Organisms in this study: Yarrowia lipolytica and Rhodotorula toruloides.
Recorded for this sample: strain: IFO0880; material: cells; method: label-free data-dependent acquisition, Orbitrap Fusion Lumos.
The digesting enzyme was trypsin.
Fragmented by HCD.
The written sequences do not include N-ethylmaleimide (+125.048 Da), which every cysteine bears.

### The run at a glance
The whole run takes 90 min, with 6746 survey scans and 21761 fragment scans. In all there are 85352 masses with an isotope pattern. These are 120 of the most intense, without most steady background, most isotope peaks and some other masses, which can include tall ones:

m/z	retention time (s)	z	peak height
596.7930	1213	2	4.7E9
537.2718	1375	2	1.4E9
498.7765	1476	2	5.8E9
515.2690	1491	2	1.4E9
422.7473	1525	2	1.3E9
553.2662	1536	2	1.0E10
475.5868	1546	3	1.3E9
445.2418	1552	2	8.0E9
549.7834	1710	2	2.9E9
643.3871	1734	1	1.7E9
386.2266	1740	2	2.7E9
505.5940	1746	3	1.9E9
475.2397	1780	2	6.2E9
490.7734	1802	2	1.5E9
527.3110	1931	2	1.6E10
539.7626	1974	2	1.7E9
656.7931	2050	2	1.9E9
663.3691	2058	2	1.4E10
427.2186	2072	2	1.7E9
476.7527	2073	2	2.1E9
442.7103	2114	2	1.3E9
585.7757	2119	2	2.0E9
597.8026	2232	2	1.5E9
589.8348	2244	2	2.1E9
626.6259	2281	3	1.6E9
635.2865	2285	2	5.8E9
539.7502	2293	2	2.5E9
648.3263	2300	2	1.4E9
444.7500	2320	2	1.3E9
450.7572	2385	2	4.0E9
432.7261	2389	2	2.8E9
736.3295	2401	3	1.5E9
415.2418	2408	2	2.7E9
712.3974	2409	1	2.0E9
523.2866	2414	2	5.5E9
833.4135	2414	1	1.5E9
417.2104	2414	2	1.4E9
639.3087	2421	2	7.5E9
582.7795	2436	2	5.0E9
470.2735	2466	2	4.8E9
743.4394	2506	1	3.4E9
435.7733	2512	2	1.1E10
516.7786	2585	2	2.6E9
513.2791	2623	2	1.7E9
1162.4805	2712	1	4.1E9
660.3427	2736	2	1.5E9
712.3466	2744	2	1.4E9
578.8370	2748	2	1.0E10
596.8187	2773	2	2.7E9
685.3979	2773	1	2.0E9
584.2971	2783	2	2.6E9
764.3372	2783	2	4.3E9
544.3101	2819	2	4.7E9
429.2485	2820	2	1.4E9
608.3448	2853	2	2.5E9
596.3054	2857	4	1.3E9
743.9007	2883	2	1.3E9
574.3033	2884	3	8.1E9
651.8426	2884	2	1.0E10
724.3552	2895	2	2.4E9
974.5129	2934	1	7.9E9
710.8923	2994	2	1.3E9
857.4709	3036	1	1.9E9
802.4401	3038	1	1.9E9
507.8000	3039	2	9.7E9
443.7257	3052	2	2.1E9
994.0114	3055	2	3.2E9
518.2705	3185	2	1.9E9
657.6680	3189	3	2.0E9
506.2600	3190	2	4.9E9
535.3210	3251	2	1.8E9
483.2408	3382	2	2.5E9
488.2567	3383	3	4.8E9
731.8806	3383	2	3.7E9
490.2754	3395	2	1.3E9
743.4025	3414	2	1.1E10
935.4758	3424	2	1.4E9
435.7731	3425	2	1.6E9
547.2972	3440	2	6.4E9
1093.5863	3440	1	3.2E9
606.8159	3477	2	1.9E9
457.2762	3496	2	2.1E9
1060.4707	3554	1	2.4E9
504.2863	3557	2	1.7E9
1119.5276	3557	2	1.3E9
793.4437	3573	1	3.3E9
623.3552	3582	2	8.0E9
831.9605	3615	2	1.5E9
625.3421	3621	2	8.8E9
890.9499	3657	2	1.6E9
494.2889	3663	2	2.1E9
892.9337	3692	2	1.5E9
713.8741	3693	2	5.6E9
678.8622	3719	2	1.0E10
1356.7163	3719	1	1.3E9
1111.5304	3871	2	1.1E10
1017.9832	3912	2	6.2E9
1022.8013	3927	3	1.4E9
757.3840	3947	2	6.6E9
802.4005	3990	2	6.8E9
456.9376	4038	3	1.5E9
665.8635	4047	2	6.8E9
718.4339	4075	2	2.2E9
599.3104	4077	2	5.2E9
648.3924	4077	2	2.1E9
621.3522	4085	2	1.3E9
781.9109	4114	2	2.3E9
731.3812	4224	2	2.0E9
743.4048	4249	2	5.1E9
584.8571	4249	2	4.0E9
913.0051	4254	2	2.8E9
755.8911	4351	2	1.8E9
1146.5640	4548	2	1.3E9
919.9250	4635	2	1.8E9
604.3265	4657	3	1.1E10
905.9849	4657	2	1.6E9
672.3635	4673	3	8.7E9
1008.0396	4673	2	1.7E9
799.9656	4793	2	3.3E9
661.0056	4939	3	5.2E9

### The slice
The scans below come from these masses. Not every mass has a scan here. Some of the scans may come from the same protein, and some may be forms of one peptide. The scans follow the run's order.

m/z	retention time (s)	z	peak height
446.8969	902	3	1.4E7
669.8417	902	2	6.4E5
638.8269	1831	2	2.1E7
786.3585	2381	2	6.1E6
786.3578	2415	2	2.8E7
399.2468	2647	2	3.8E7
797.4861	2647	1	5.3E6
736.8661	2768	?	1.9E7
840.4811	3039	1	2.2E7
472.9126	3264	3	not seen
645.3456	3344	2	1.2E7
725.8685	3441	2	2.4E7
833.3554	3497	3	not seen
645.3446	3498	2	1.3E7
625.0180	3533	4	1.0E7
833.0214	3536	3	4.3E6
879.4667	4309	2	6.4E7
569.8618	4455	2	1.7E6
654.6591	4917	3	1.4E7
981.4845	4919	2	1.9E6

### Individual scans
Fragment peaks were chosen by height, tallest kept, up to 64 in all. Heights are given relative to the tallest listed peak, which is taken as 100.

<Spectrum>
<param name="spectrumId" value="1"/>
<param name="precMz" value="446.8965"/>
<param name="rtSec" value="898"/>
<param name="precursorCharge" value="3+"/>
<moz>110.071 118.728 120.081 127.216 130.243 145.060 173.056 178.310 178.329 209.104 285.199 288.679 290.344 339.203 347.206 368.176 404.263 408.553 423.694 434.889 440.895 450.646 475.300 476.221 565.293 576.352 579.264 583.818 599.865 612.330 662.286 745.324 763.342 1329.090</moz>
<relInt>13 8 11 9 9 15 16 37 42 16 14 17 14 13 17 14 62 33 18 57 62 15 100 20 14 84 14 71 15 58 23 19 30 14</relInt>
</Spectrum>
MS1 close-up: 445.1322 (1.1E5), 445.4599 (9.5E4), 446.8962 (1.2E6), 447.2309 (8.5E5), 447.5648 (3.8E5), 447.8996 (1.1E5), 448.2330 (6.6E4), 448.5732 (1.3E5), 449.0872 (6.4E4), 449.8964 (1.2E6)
Interpretation: N[Deamidated]GFREGTTATRK (0.99)
Source protein: Ribosomal protein L37 (FGENESH: predicted gene_1.338, A0A0K3C732)
Assigned peaks:
- immonium F, 120.081
- a2, 145.060
- b2, 173.056
- y5(2+), 288.679
- y6(2+), 339.203
- y3, 404.263
- y11(3+), 408.553
- b8-H2O(2+), 423.694
- prec-H2O(3+), 440.895
- y4, 475.300
- b4, 476.221
- y5, 576.352
- y10(2+), 583.818
- y11(2+), 612.330
- b6, 662.286
- b7-H2O, 745.324
- b7, 763.342

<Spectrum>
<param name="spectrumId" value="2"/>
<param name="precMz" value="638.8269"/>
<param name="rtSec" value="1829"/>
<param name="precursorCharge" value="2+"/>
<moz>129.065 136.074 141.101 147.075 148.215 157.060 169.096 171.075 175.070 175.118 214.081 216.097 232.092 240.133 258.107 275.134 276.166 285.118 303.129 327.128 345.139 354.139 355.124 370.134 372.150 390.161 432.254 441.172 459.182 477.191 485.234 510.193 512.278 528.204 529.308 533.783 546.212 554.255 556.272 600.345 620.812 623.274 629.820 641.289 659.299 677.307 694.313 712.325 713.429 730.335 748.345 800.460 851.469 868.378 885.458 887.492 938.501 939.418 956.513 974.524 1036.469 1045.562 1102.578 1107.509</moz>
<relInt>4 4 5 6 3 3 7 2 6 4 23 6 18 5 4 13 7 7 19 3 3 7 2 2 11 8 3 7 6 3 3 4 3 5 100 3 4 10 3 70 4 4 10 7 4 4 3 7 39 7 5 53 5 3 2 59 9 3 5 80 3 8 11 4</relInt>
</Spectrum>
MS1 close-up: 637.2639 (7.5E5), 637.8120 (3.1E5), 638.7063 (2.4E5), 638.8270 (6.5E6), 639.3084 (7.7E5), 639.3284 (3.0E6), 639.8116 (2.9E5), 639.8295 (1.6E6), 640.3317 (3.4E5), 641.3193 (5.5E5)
Interpretation: SSGASSSLAPGVTR (0.99)
Source protein: BY PROTMAP: gi|472587222|gb|EMS24721.1| heat shock transcription factor [Rhodosporidium toruloides NP11] gi|647401146|emb|CDR47179.1| RHTO0S14e00298g1_1 [Rhodosporidium toruloides] (FGENESH: predicted gene_2.510, A0A0K3CAB8)
Assigned peaks:
- internal GA, 129.065
- internal AP-CO, 141.101
- a2, 147.075
- b2-H2O, 157.060
- internal AP, 169.096
- b2, 175.070
- y1, 175.118
- b3-H2O, 214.081
- internal SGA, 216.097
- b3, 232.092
- a4, 275.134
- y2, 276.166
- b4-H2O, 285.118
- b4, 303.129
- b5-H2O, 372.150
- b5, 390.161
- y4, 432.254
- b6-H2O, 459.182
- b6, 477.191
- y5-NH3, 512.278
- y5, 529.308
- b7-H2O, 546.212
- y6, 600.345
- prec-H2O(2+), 629.820
- b8-H2O, 659.299
- b8, 677.307
- y7, 713.429
- b9-H2O, 730.335
- b9, 748.345
- y8, 800.460
- y9, 887.492
- y10-H2O, 956.513
- y10, 974.524
- y11, 1045.562
- y12, 1102.578

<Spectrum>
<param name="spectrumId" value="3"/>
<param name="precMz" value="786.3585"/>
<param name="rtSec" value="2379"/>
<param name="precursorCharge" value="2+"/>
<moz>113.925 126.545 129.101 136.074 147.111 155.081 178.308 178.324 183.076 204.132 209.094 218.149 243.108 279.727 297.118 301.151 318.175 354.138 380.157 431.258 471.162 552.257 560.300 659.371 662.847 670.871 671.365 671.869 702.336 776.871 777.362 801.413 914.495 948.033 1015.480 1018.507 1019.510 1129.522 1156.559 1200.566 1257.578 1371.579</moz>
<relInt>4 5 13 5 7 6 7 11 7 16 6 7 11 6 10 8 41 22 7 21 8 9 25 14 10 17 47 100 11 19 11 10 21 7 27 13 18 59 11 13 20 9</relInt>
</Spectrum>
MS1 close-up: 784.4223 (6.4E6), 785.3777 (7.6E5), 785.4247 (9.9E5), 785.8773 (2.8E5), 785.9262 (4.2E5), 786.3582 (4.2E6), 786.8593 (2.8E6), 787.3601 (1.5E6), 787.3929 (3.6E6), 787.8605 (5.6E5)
Interpretation: EANGANCQVEINGK (0.99)
Source protein: glutamate--tRNA ligase (FGENESH: predicted gene_13.274, A0A0K3CNL8)
Assigned peaks:
- y1-H2O, 129.101
- y1, 147.111
- b2-H2O, 183.076
- y2, 204.132
- internal ANG, 243.108
- b3-H2O, 297.118
- y3-NH3, 301.151
- y3, 318.175
- b4-H2O, 354.138
- y4, 431.258
- internal NCQ, 471.162
- y5, 560.300
- y6, 659.371
- y8, 1015.480
- y9, 1129.522
- y10, 1200.566
- y11, 1257.578

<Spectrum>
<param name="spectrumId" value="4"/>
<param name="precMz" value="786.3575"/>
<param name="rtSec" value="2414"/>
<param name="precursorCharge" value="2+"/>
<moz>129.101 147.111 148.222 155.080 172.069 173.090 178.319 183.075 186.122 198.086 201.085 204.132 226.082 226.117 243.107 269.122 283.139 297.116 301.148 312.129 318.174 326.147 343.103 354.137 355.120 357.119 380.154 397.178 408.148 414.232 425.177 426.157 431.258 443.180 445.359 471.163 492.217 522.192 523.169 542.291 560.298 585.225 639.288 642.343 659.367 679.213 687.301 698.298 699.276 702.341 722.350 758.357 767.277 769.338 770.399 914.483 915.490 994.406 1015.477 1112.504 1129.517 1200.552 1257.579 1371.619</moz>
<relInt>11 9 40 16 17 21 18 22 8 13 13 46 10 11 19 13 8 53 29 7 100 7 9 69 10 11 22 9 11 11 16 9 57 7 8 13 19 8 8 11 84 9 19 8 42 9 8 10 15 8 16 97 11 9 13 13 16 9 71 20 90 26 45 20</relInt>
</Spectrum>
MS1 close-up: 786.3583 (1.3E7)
Same precursor as scan 3. Recurring here: scan 3's y3, y4, y5, y6, y8, y9, y10 and y11.
Interpretation: EANGANCQVEINGK (0.99)
Source protein: glutamate--tRNA ligase (FGENESH: predicted gene_13.274, A0A0K3CNL8)
Assigned peaks:
- y1-H2O, 129.101
- y1, 147.111
- internal NG, 172.069
- a2, 173.090
- b2-H2O, 183.075
- y2-H2O, 186.122
- b2, 201.085
- y2, 204.132
- internal ANG, 243.107
- b3-H2O, 297.116
- y3-NH3, 301.148
- y3, 318.174
- internal NC, 343.103
- b4-H2O, 354.137
- b4-NH3, 355.120
- internal CQ, 357.119
- y4-NH3, 414.232
- b5-H2O, 425.177
- b5-NH3, 426.157
- y4, 431.258
- b5, 443.180
- internal NCQ, 471.163
- y5-H2O, 542.291
- y5, 560.298
- internal CQVE, 585.225
- y6-NH3, 642.343
- y6, 659.367
- b7-H2O, 767.277
- y7-NH3, 770.399
- y8, 1015.477
- y9-NH3, 1112.504
- y9, 1129.517
- y10, 1200.552
- y11, 1257.579
- y12, 1371.619

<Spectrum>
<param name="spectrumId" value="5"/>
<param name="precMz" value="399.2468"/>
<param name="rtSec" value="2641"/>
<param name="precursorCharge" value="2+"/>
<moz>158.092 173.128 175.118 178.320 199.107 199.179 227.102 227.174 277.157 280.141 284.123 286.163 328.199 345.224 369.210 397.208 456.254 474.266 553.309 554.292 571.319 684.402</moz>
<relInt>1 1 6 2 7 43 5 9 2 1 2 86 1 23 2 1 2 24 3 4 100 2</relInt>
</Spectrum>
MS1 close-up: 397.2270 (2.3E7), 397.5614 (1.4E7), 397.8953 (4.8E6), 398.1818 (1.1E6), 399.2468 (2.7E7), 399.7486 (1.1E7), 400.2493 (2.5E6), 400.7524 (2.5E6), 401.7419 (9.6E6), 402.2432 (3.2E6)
Interpretation: LLPEGLR (0.90)
Source protein: BY PROTMAP: gi|472587604|gb|EMS25100.1| mRNA processing-related protein [Rhodosporidium toruloides NP11] gi|647398653|emb|CDR42756.1| RHTO0S07e03796g1_1 [Rhodosporidium toruloides] (FGENESH: predicted gene_7.95, A0A0K3CDQ3)
Assigned peaks:
- y1-NH3, 158.092
- y1, 175.118
- internal PE-CO, 199.107
- a2, 199.179
- internal PE, 227.102
- b2, 227.174
- y5-H2O(2+), 277.157
- internal PEG, 284.123
- y5(2+), 286.163
- y3-NH3, 328.199
- y3, 345.224
- internal LPEG, 397.208
- y4-H2O, 456.254
- y4, 474.266
- y5-H2O, 553.309
- y5-NH3, 554.292
- y5, 571.319
- y6, 684.402

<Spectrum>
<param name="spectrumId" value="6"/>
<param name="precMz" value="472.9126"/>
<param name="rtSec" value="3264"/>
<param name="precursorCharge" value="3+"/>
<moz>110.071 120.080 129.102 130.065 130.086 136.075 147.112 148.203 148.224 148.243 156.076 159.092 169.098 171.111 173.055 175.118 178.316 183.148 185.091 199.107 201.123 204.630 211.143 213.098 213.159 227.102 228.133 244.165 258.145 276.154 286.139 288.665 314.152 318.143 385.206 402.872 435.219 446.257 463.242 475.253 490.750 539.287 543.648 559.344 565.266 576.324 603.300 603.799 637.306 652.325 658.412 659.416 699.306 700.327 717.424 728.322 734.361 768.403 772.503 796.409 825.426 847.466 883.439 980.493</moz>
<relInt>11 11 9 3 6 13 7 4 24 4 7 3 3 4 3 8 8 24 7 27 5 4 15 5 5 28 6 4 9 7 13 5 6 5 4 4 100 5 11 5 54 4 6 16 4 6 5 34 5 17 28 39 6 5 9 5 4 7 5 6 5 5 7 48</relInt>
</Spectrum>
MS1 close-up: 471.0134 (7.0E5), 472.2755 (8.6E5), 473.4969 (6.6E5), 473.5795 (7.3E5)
Interpretation: LPPEPSGYLHIGH (0.99)
Source protein: glutamate--tRNA ligase (FGENESH: predicted gene_13.274, A0A0K3CNL8)
Assigned peaks:
- immonium H, 110.071
- immonium Y, 136.075
- y1, 156.076
- a2, 183.148
- b2, 211.143
- y2, 213.098
- y5(2+), 288.665
- y12(3+), 435.219
- y4, 463.242
- y9(2+), 490.750
- y5, 576.324
- y11(2+), 603.799
- y12(2+), 652.325
- y7, 796.409
- y8, 883.439
- y9, 980.493

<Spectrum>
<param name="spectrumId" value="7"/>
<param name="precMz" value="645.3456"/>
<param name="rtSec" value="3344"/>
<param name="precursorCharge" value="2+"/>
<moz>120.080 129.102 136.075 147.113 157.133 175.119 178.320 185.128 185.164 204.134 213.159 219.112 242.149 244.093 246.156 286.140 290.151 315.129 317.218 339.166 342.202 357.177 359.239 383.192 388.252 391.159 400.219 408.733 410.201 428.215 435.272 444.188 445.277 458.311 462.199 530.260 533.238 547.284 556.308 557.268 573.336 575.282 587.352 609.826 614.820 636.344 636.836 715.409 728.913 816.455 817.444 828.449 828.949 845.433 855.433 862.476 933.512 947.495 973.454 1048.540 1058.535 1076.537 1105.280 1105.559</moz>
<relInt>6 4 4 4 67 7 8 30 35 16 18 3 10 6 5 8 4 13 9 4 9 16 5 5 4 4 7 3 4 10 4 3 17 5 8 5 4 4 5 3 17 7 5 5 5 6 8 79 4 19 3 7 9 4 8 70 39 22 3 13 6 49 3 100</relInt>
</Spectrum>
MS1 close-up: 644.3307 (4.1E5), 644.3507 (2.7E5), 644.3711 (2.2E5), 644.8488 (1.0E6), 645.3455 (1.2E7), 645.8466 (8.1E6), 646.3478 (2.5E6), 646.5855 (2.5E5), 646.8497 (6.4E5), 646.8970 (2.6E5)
Interpretation: ALGDAFAAQGALGK (0.99)
Source protein: glutamate--tRNA ligase (FGENESH: predicted gene_13.274, A0A0K3CNL8)
Assigned peaks:
- immonium F, 120.080
- y1-H2O, 129.102
- y1, 147.113
- a2, 157.133
- b2, 185.128
- y2, 204.134
- internal AF, 219.112
- b3, 242.149
- internal GDA, 244.093
- internal LGD, 286.140
- internal AFA, 290.151
- y3, 317.218
- b4-H2O, 339.166
- b4, 357.177
- y4, 388.252
- internal GDAF, 391.159
- a5, 400.219
- b5-H2O, 410.201
- b5, 428.215
- y5, 445.277
- a6, 547.284
- y6-NH3, 556.308
- b6-H2O, 557.268
- y6, 573.336
- b6, 575.282
- y13(2+), 609.826
- prec-H2O(2+), 636.344
- prec-NH3(2+), 636.836
- y8, 715.409
- y9, 862.476
- y10, 933.512
- y11, 1048.540
- y12, 1105.559

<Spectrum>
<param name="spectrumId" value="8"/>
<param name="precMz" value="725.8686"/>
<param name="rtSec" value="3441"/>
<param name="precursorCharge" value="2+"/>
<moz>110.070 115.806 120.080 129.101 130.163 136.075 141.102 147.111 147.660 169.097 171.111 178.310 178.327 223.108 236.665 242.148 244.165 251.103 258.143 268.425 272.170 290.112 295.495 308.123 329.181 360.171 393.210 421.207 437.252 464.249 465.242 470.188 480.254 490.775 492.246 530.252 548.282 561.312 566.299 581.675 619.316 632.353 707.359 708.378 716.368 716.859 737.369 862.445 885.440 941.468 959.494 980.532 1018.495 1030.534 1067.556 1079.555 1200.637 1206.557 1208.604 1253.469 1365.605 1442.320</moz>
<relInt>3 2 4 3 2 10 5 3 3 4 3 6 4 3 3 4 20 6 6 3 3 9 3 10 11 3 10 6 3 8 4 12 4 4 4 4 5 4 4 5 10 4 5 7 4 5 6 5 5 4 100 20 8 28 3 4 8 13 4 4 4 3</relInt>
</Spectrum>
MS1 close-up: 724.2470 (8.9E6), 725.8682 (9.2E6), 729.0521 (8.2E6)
Interpretation: YSGLAPTEAFAAPR (0.99)
Source protein: BY PROTMAP: gi|472587222|gb|EMS24721.1| heat shock transcription factor [Rhodosporidium toruloides NP11] gi|647401146|emb|CDR47179.1| RHTO0S14e00298g1_1 [Rhodosporidium toruloides] (FGENESH: predicted gene_2.510, A0A0K3CAB8)
Assigned peaks:
- immonium F, 120.080
- immonium Y, 136.075
- internal AP-CO, 141.102
- internal AP, 169.097
- internal GL, 171.111
- a2, 223.108
- internal GLA, 242.148
- b2, 251.103
- internal SGL, 258.143
- y2, 272.170
- b3-H2O, 290.112
- b3, 308.123
- internal SGLA, 329.181
- a4, 393.210
- b4, 421.207
- a5, 464.249
- y9(2+), 480.254
- b5, 492.246
- y5, 561.312
- y6, 632.353
- prec-H2O(2+), 716.859
- y8, 862.445
- y9-H2O, 941.468
- y9, 959.494
- y10, 1030.534
- y12, 1200.637

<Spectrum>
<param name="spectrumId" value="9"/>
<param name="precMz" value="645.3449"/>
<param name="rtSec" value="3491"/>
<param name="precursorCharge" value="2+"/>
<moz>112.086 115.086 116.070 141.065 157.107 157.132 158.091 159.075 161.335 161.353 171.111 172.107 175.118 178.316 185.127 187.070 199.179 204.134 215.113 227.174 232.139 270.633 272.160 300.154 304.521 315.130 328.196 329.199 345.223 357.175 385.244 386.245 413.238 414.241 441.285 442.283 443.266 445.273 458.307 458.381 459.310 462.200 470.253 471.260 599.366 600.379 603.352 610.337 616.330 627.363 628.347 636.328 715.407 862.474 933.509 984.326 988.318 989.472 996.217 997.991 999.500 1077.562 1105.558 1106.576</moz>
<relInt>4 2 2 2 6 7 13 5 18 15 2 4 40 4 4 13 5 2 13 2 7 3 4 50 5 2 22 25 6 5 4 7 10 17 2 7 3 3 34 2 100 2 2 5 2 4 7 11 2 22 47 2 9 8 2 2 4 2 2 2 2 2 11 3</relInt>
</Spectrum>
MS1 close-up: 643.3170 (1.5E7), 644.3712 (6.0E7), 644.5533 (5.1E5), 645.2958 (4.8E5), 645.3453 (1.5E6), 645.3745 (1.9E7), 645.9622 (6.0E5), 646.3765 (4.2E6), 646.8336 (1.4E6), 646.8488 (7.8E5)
The same precursor as scan 7, but 2 min later. Recurring here: scan 7's b2, b4, y2, y5, y8, y9, y10 and y12.
Interpretation: ALGDAFAAQGALGK (0.90)
Source protein: glutamate--tRNA ligase (FGENESH: predicted gene_13.274, A0A0K3CNL8)
Assigned peaks:
- a2, 157.132
- b2, 185.127
- y2, 204.134
- b4, 357.175
- y5, 445.273
- y8, 715.407
- y9, 862.474
- y10, 933.509
- y12, 1105.558

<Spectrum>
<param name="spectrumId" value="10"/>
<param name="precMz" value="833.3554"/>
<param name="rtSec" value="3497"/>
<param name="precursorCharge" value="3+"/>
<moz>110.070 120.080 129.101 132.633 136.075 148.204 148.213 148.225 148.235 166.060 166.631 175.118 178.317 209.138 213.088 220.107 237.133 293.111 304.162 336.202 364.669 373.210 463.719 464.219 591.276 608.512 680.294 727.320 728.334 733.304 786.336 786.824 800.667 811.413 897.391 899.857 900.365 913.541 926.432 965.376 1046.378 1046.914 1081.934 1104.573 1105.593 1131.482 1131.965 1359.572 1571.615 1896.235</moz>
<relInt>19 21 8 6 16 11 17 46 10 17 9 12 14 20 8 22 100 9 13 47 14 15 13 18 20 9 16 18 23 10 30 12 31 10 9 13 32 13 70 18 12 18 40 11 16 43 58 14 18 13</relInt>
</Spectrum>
Interpretation: VHVAYECPDCGFPTHASEER via the M+1 peak (0.90)
Source protein: BY PROTMAP: gi|472587604|gb|EMS25100.1| mRNA processing-related protein [Rhodosporidium toruloides NP11] gi|647398653|emb|CDR42756.1| RHTO0S07e03796g1_1 [Rhodosporidium toruloides] (FGENESH: predicted gene_7.95, A0A0K3CDQ3)
Assigned peaks:
- immonium H, 110.070
- immonium F, 120.080
- immonium Y, 136.075
- y1, 175.118
- a2, 209.138
- b2, 237.133
- y2, 304.162
- b3, 336.202
- y6(2+), 364.669
- y8(2+), 463.719
- y8(2+)+i, 464.219
- y5, 591.276
- y6, 728.334
- y14(2+), 899.857
- y14(2+)+i, 900.365
- y8, 926.432
- b12, 1571.615

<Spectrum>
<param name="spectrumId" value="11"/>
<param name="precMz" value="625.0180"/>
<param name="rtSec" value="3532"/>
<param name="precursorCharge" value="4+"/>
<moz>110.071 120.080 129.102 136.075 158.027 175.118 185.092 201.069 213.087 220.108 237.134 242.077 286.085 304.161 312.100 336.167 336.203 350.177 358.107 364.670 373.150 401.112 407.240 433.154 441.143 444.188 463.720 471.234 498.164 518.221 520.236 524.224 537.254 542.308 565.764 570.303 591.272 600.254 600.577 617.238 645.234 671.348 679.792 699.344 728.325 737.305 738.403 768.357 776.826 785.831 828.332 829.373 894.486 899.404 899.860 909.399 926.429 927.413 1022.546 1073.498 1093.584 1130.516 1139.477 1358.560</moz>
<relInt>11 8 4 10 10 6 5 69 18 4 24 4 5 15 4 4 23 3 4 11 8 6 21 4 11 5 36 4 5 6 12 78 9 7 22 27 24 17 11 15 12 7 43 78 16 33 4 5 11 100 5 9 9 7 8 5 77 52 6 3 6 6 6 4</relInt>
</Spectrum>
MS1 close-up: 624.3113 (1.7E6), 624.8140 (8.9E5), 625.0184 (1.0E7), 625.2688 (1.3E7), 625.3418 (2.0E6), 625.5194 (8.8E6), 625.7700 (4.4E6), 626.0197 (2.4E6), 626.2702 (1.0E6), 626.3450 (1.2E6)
Interpretation: VHVAYECPDCGFPTHASEER (0.99)
Source protein: BY PROTMAP: gi|472587604|gb|EMS25100.1| mRNA processing-related protein [Rhodosporidium toruloides NP11] gi|647398653|emb|CDR42756.1| RHTO0S07e03796g1_1 [Rhodosporidium toruloides] (FGENESH: predicted gene_7.95, A0A0K3CDQ3)
Assigned peaks:
- immonium H, 110.071
- immonium F, 120.080
- immonium Y, 136.075
- y1, 175.118
- internal PD-CO, 185.092
- internal PD, 213.087
- b2, 237.134
- internal CG, 286.085
- y2, 304.161
- internal PTH, 336.167
- b3, 336.203
- b6(2+), 350.177
- internal EC, 358.107
- y6(2+), 364.670
- internal DCG, 401.112
- b4, 407.240
- internal CGF, 433.154
- internal CPD, 441.143
- y8(2+), 463.720
- internal HVAY, 471.234
- internal PDCG, 498.164
- y4, 520.236
- y13(3+), 524.224
- y9(2+), 537.254
- a5, 542.308
- y10(2+), 565.764
- b5, 570.303
- y5, 591.272
- y19(4+), 600.254
- internal PDCGF, 645.234
- a6, 671.348
- y11(2+), 679.792
- b6, 699.344
- y6, 728.325
- y12(2+), 737.305
- y13-H2O(2+), 776.826
- y13(2+), 785.831
- y7, 829.373
- y14(2+), 899.860
- b7-H2O, 909.399
- y8, 926.429
- y9, 1073.498
- y10, 1130.516
- b9, 1139.477

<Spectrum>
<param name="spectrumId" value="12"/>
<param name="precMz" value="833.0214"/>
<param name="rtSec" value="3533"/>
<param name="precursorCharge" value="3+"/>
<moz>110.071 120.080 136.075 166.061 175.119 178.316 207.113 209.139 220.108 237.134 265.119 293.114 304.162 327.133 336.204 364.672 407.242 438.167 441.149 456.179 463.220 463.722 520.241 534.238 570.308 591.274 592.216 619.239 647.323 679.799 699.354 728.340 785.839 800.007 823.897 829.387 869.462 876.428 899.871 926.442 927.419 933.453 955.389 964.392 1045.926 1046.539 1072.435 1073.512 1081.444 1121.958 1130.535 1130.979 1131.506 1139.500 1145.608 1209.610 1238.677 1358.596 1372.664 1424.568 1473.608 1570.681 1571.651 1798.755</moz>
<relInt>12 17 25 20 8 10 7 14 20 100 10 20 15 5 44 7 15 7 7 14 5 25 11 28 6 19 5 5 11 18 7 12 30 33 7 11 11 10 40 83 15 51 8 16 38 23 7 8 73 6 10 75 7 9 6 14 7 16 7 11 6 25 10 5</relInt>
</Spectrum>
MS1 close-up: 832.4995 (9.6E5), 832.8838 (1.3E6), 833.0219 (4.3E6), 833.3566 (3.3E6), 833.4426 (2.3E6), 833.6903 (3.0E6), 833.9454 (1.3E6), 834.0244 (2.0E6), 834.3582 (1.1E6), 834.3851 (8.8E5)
Same neutral mass as scan 11, at another charge and at about the same time. The peaks in common include that scan's y7, y8, y8(2+), y9, y10, y11(2+), y13(2+) and y14(2+).
Interpretation: VHVAYECPDCGFPTHASEER (0.99)
Source protein: BY PROTMAP: gi|472587604|gb|EMS25100.1| mRNA processing-related protein [Rhodosporidium toruloides NP11] gi|647398653|emb|CDR42756.1| RHTO0S07e03796g1_1 [Rhodosporidium toruloides] (FGENESH: predicted gene_7.95, A0A0K3CDQ3)
Assigned peaks:
- immonium H, 110.071
- immonium F, 120.080
- immonium Y, 136.075
- y1, 175.119
- a2, 209.139
- b2, 237.134
- internal YE-CO, 265.119
- internal YE, 293.114
- y2, 304.162
- b3, 336.204
- y6(2+), 364.672
- b4, 407.242
- internal CPD, 441.149
- internal VAYE, 463.220
- y8(2+), 463.722
- y4, 520.241
- b5, 570.308
- y5, 591.274
- internal AYEC, 592.216
- y11(2+), 679.799
- b6, 699.354
- y6, 728.340
- y13(2+), 785.839
- y19(3+), 800.007
- y7, 829.387
- y14(2+), 899.871
- y8, 926.442
- b7, 927.419
- y15-H2O(2+), 955.389
- y15(2+), 964.392
- y16(2+), 1045.926
- y17-H2O(2+), 1072.435
- y9, 1073.512
- y17(2+), 1081.444
- y18-H2O(2+), 1121.958
- y10, 1130.535
- y18(2+), 1130.979
- b9, 1139.500
- y11, 1358.596
- b11, 1424.568
- y12, 1473.608
- y13, 1570.681
- b12, 1571.651
- y14, 1798.755

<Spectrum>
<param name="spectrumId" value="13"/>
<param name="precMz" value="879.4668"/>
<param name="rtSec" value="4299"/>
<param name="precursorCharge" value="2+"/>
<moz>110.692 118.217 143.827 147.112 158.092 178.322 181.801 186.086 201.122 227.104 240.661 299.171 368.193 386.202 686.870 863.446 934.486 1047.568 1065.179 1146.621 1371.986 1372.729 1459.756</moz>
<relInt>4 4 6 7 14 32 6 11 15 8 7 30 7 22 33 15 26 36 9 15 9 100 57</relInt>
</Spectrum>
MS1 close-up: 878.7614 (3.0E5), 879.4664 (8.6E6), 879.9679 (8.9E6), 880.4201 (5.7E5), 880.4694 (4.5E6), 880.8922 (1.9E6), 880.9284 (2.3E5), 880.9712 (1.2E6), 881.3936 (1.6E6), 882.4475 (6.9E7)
Interpretation: NALSPEVLASNVDSITK (0.99)
Source protein: Tyrosine--tRNA ligase (FGENESH: predicted gene_3.341, A0A0K3C8H5)
Assigned peaks:
- y1, 147.112
- a2, 158.092
- b2, 186.086
- internal LS, 201.122
- internal PE, 227.104
- b3, 299.171
- b4-H2O, 368.193
- b4, 386.202
- y13(2+), 686.870
- y8, 863.446
- y9, 934.486
- y10, 1047.568
- y11, 1146.621
- y13, 1372.729
- y14, 1459.756

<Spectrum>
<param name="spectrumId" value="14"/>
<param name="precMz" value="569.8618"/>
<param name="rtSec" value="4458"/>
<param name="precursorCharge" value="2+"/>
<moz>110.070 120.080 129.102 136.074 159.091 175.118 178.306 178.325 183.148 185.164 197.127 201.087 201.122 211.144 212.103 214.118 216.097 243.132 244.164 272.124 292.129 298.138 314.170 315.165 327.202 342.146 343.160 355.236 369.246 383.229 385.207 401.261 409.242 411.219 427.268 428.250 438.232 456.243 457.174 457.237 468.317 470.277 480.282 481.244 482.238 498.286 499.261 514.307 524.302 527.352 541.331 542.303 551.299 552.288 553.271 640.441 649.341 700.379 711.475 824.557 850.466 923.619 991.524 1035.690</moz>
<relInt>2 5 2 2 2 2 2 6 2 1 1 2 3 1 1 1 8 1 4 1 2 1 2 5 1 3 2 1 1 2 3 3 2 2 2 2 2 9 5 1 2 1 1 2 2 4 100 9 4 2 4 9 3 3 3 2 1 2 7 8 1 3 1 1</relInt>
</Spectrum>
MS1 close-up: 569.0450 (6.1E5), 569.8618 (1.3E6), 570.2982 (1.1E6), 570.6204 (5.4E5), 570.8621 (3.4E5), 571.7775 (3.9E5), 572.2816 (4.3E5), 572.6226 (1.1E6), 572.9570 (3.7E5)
Interpretation: TNVIAIGLLPK (0.99)
Source protein: glutamate--tRNA ligase (FGENESH: predicted gene_13.274, A0A0K3CNL8)
Assigned peaks:
- y1-H2O, 129.102
- b2, 216.097
- y2, 244.164
- b3-NH3, 298.138
- b3, 315.165
- b4-NH3, 411.219
- b4, 428.250
- y5, 527.352
- y6, 640.441
- y7, 711.475
- y8, 824.557
- y9, 923.619

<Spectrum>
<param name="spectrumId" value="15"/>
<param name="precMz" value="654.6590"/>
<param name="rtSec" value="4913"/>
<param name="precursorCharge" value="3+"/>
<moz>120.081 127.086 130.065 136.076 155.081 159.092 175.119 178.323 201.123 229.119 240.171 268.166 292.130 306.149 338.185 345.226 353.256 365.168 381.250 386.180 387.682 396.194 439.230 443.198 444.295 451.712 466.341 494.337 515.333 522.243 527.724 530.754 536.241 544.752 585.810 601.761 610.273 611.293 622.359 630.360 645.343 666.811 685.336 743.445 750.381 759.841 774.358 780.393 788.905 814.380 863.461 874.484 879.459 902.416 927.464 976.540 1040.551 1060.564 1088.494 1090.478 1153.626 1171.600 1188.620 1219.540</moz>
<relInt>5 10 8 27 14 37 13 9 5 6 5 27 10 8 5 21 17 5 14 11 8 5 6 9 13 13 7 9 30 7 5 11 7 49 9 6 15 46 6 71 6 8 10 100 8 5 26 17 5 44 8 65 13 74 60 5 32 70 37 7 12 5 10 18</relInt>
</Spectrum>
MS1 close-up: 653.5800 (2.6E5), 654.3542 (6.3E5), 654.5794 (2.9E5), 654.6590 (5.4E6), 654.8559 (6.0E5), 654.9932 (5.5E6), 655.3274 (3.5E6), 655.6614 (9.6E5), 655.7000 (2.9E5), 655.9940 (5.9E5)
Interpretation: DRNPQYQWMLDAVGLR (0.99)
Source protein: glutamate--tRNA ligase (FGENESH: predicted gene_13.274, A0A0K3CNL8)
Assigned peaks:
- immonium Y, 136.076
- immonium W, 159.092
- y1, 175.119
- internal LD-CO, 201.123
- internal LD, 229.119
- internal QY, 292.130
- b5(2+), 306.149
- y3, 345.226
- b3, 386.180
- b6(2+), 387.682
- b7-NH3(2+), 443.198
- y4, 444.295
- b7(2+), 451.712
- y5, 515.333
- b8-NH3(2+), 536.241
- b8(2+), 544.752
- y10-H2O(2+), 585.810
- b9-NH3(2+), 601.761
- b9(2+), 610.273
- b5, 611.293
- y6, 630.360
- b10(2+), 666.811
- y7, 743.445
- b12(2+), 759.841
- b6, 774.358
- y13-NH3(2+), 780.393
- y13(2+), 788.905
- y8, 874.484
- b7, 902.416
- y9, 1060.564
- b8, 1088.494
- y10-NH3, 1171.600
- y10, 1188.620
- b9, 1219.540
Another precursor seems to contribute: GPLLLEM[Oxidation]VTYR [z=2] - b2 155.081, b3 268.166, y2 338.185, b4 381.250, y3 439.230, b5 494.337, y5 685.336, y6 814.380, y7 927.464, y8 1040.551

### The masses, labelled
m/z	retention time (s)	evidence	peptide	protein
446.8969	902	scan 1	N[Deamidated]GFREGTTATRK	Ribosomal protein L37 (A0A0K3C732)
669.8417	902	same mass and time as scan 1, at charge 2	N[Deamidated]GFREGTTATRK	Ribosomal protein L37 (A0A0K3C732)
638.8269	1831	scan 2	SSGASSSLAPGVTR	BY PROTMAP: gi|472587222|gb|EMS24721.1| heat shock transcription factor [Rhodosporidium toruloides NP11] gi|647401146|emb|CDR47179.1| RHTO0S14e00298g1_1 [Rhodosporidium toruloides] (A0A0K3CAB8)
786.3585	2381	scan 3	EANGANCQVEINGK	glutamate--tRNA ligase (A0A0K3CNL8)
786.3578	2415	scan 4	EANGANCQVEINGK	glutamate--tRNA ligase (A0A0K3CNL8)
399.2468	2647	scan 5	LLPEGLR	BY PROTMAP: gi|472587604|gb|EMS25100.1| mRNA processing-related protein [Rhodosporidium toruloides NP11] gi|647398653|emb|CDR42756.1| RHTO0S07e03796g1_1 [Rhodosporidium toruloides] (A0A0K3CDQ3)
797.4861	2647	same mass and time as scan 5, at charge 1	LLPEGLR	BY PROTMAP: gi|472587604|gb|EMS25100.1| mRNA processing-related protein [Rhodosporidium toruloides NP11] gi|647398653|emb|CDR42756.1| RHTO0S07e03796g1_1 [Rhodosporidium toruloides] (A0A0K3CDQ3)
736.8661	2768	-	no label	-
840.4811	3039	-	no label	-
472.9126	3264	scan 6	LPPEPSGYLHIGH	glutamate--tRNA ligase (A0A0K3CNL8)
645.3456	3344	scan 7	ALGDAFAAQGALGK	glutamate--tRNA ligase (A0A0K3CNL8)
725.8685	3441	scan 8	YSGLAPTEAFAAPR	BY PROTMAP: gi|472587222|gb|EMS24721.1| heat shock transcription factor [Rhodosporidium toruloides NP11] gi|647401146|emb|CDR47179.1| RHTO0S14e00298g1_1 [Rhodosporidium toruloides] (A0A0K3CAB8)
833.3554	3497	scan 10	VHVAYECPDCGFPTHASEER via the M+1 peak	BY PROTMAP: gi|472587604|gb|EMS25100.1| mRNA processing-related protein [Rhodosporidium toruloides NP11] gi|647398653|emb|CDR42756.1| RHTO0S07e03796g1_1 [Rhodosporidium toruloides] (A0A0K3CDQ3)
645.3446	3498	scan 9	ALGDAFAAQGALGK	glutamate--tRNA ligase (A0A0K3CNL8)
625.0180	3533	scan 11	VHVAYECPDCGFPTHASEER	BY PROTMAP: gi|472587604|gb|EMS25100.1| mRNA processing-related protein [Rhodosporidium toruloides NP11] gi|647398653|emb|CDR42756.1| RHTO0S07e03796g1_1 [Rhodosporidium toruloides] (A0A0K3CDQ3)
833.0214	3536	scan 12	VHVAYECPDCGFPTHASEER	BY PROTMAP: gi|472587604|gb|EMS25100.1| mRNA processing-related protein [Rhodosporidium toruloides NP11] gi|647398653|emb|CDR42756.1| RHTO0S07e03796g1_1 [Rhodosporidium toruloides] (A0A0K3CDQ3)
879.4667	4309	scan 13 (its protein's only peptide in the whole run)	NALSPEVLASNVDSITK	Tyrosine--tRNA ligase (A0A0K3C8H5) (rests on one peptide)
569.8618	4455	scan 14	TNVIAIGLLPK	glutamate--tRNA ligase (A0A0K3CNL8)
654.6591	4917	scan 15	DRNPQYQWMLDAVGLR	glutamate--tRNA ligase (A0A0K3CNL8)
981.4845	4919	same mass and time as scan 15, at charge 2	DRNPQYQWMLDAVGLR	glutamate--tRNA ligase (A0A0K3CNL8)

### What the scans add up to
- Scans 2 and 8: 2 peptides of BY PROTMAP: gi|472587222|gb|EMS24721.1| heat shock transcription factor [Rhodosporidium toruloides NP11] gi|647401146|emb|CDR47179.1| RHTO0S14e00298g1_1 [Rhodosporidium toruloides] (FGENESH: predicted gene_2.510, A0A0K3CAB8). These scans cover residues 33-46 and 221-234 of its 427 residues.
- Scans 3, 4, 6, 7, 9, 14 and 15: 5 peptides of glutamate--tRNA ligase (FGENESH: predicted gene_13.274, A0A0K3CNL8). These scans cover residues 45-58, 69-82, 143-153, 221-233 and 420-435 of its 835 residues.
- Scans 5, 10, 11 and 12: 2 peptides of BY PROTMAP: gi|472587604|gb|EMS25100.1| mRNA processing-related protein [Rhodosporidium toruloides NP11] gi|647398653|emb|CDR42756.1| RHTO0S07e03796g1_1 [Rhodosporidium toruloides] (FGENESH: predicted gene_7.95, A0A0K3CDQ3). These scans cover residues 89-108 and 206-212 of its 453 residues.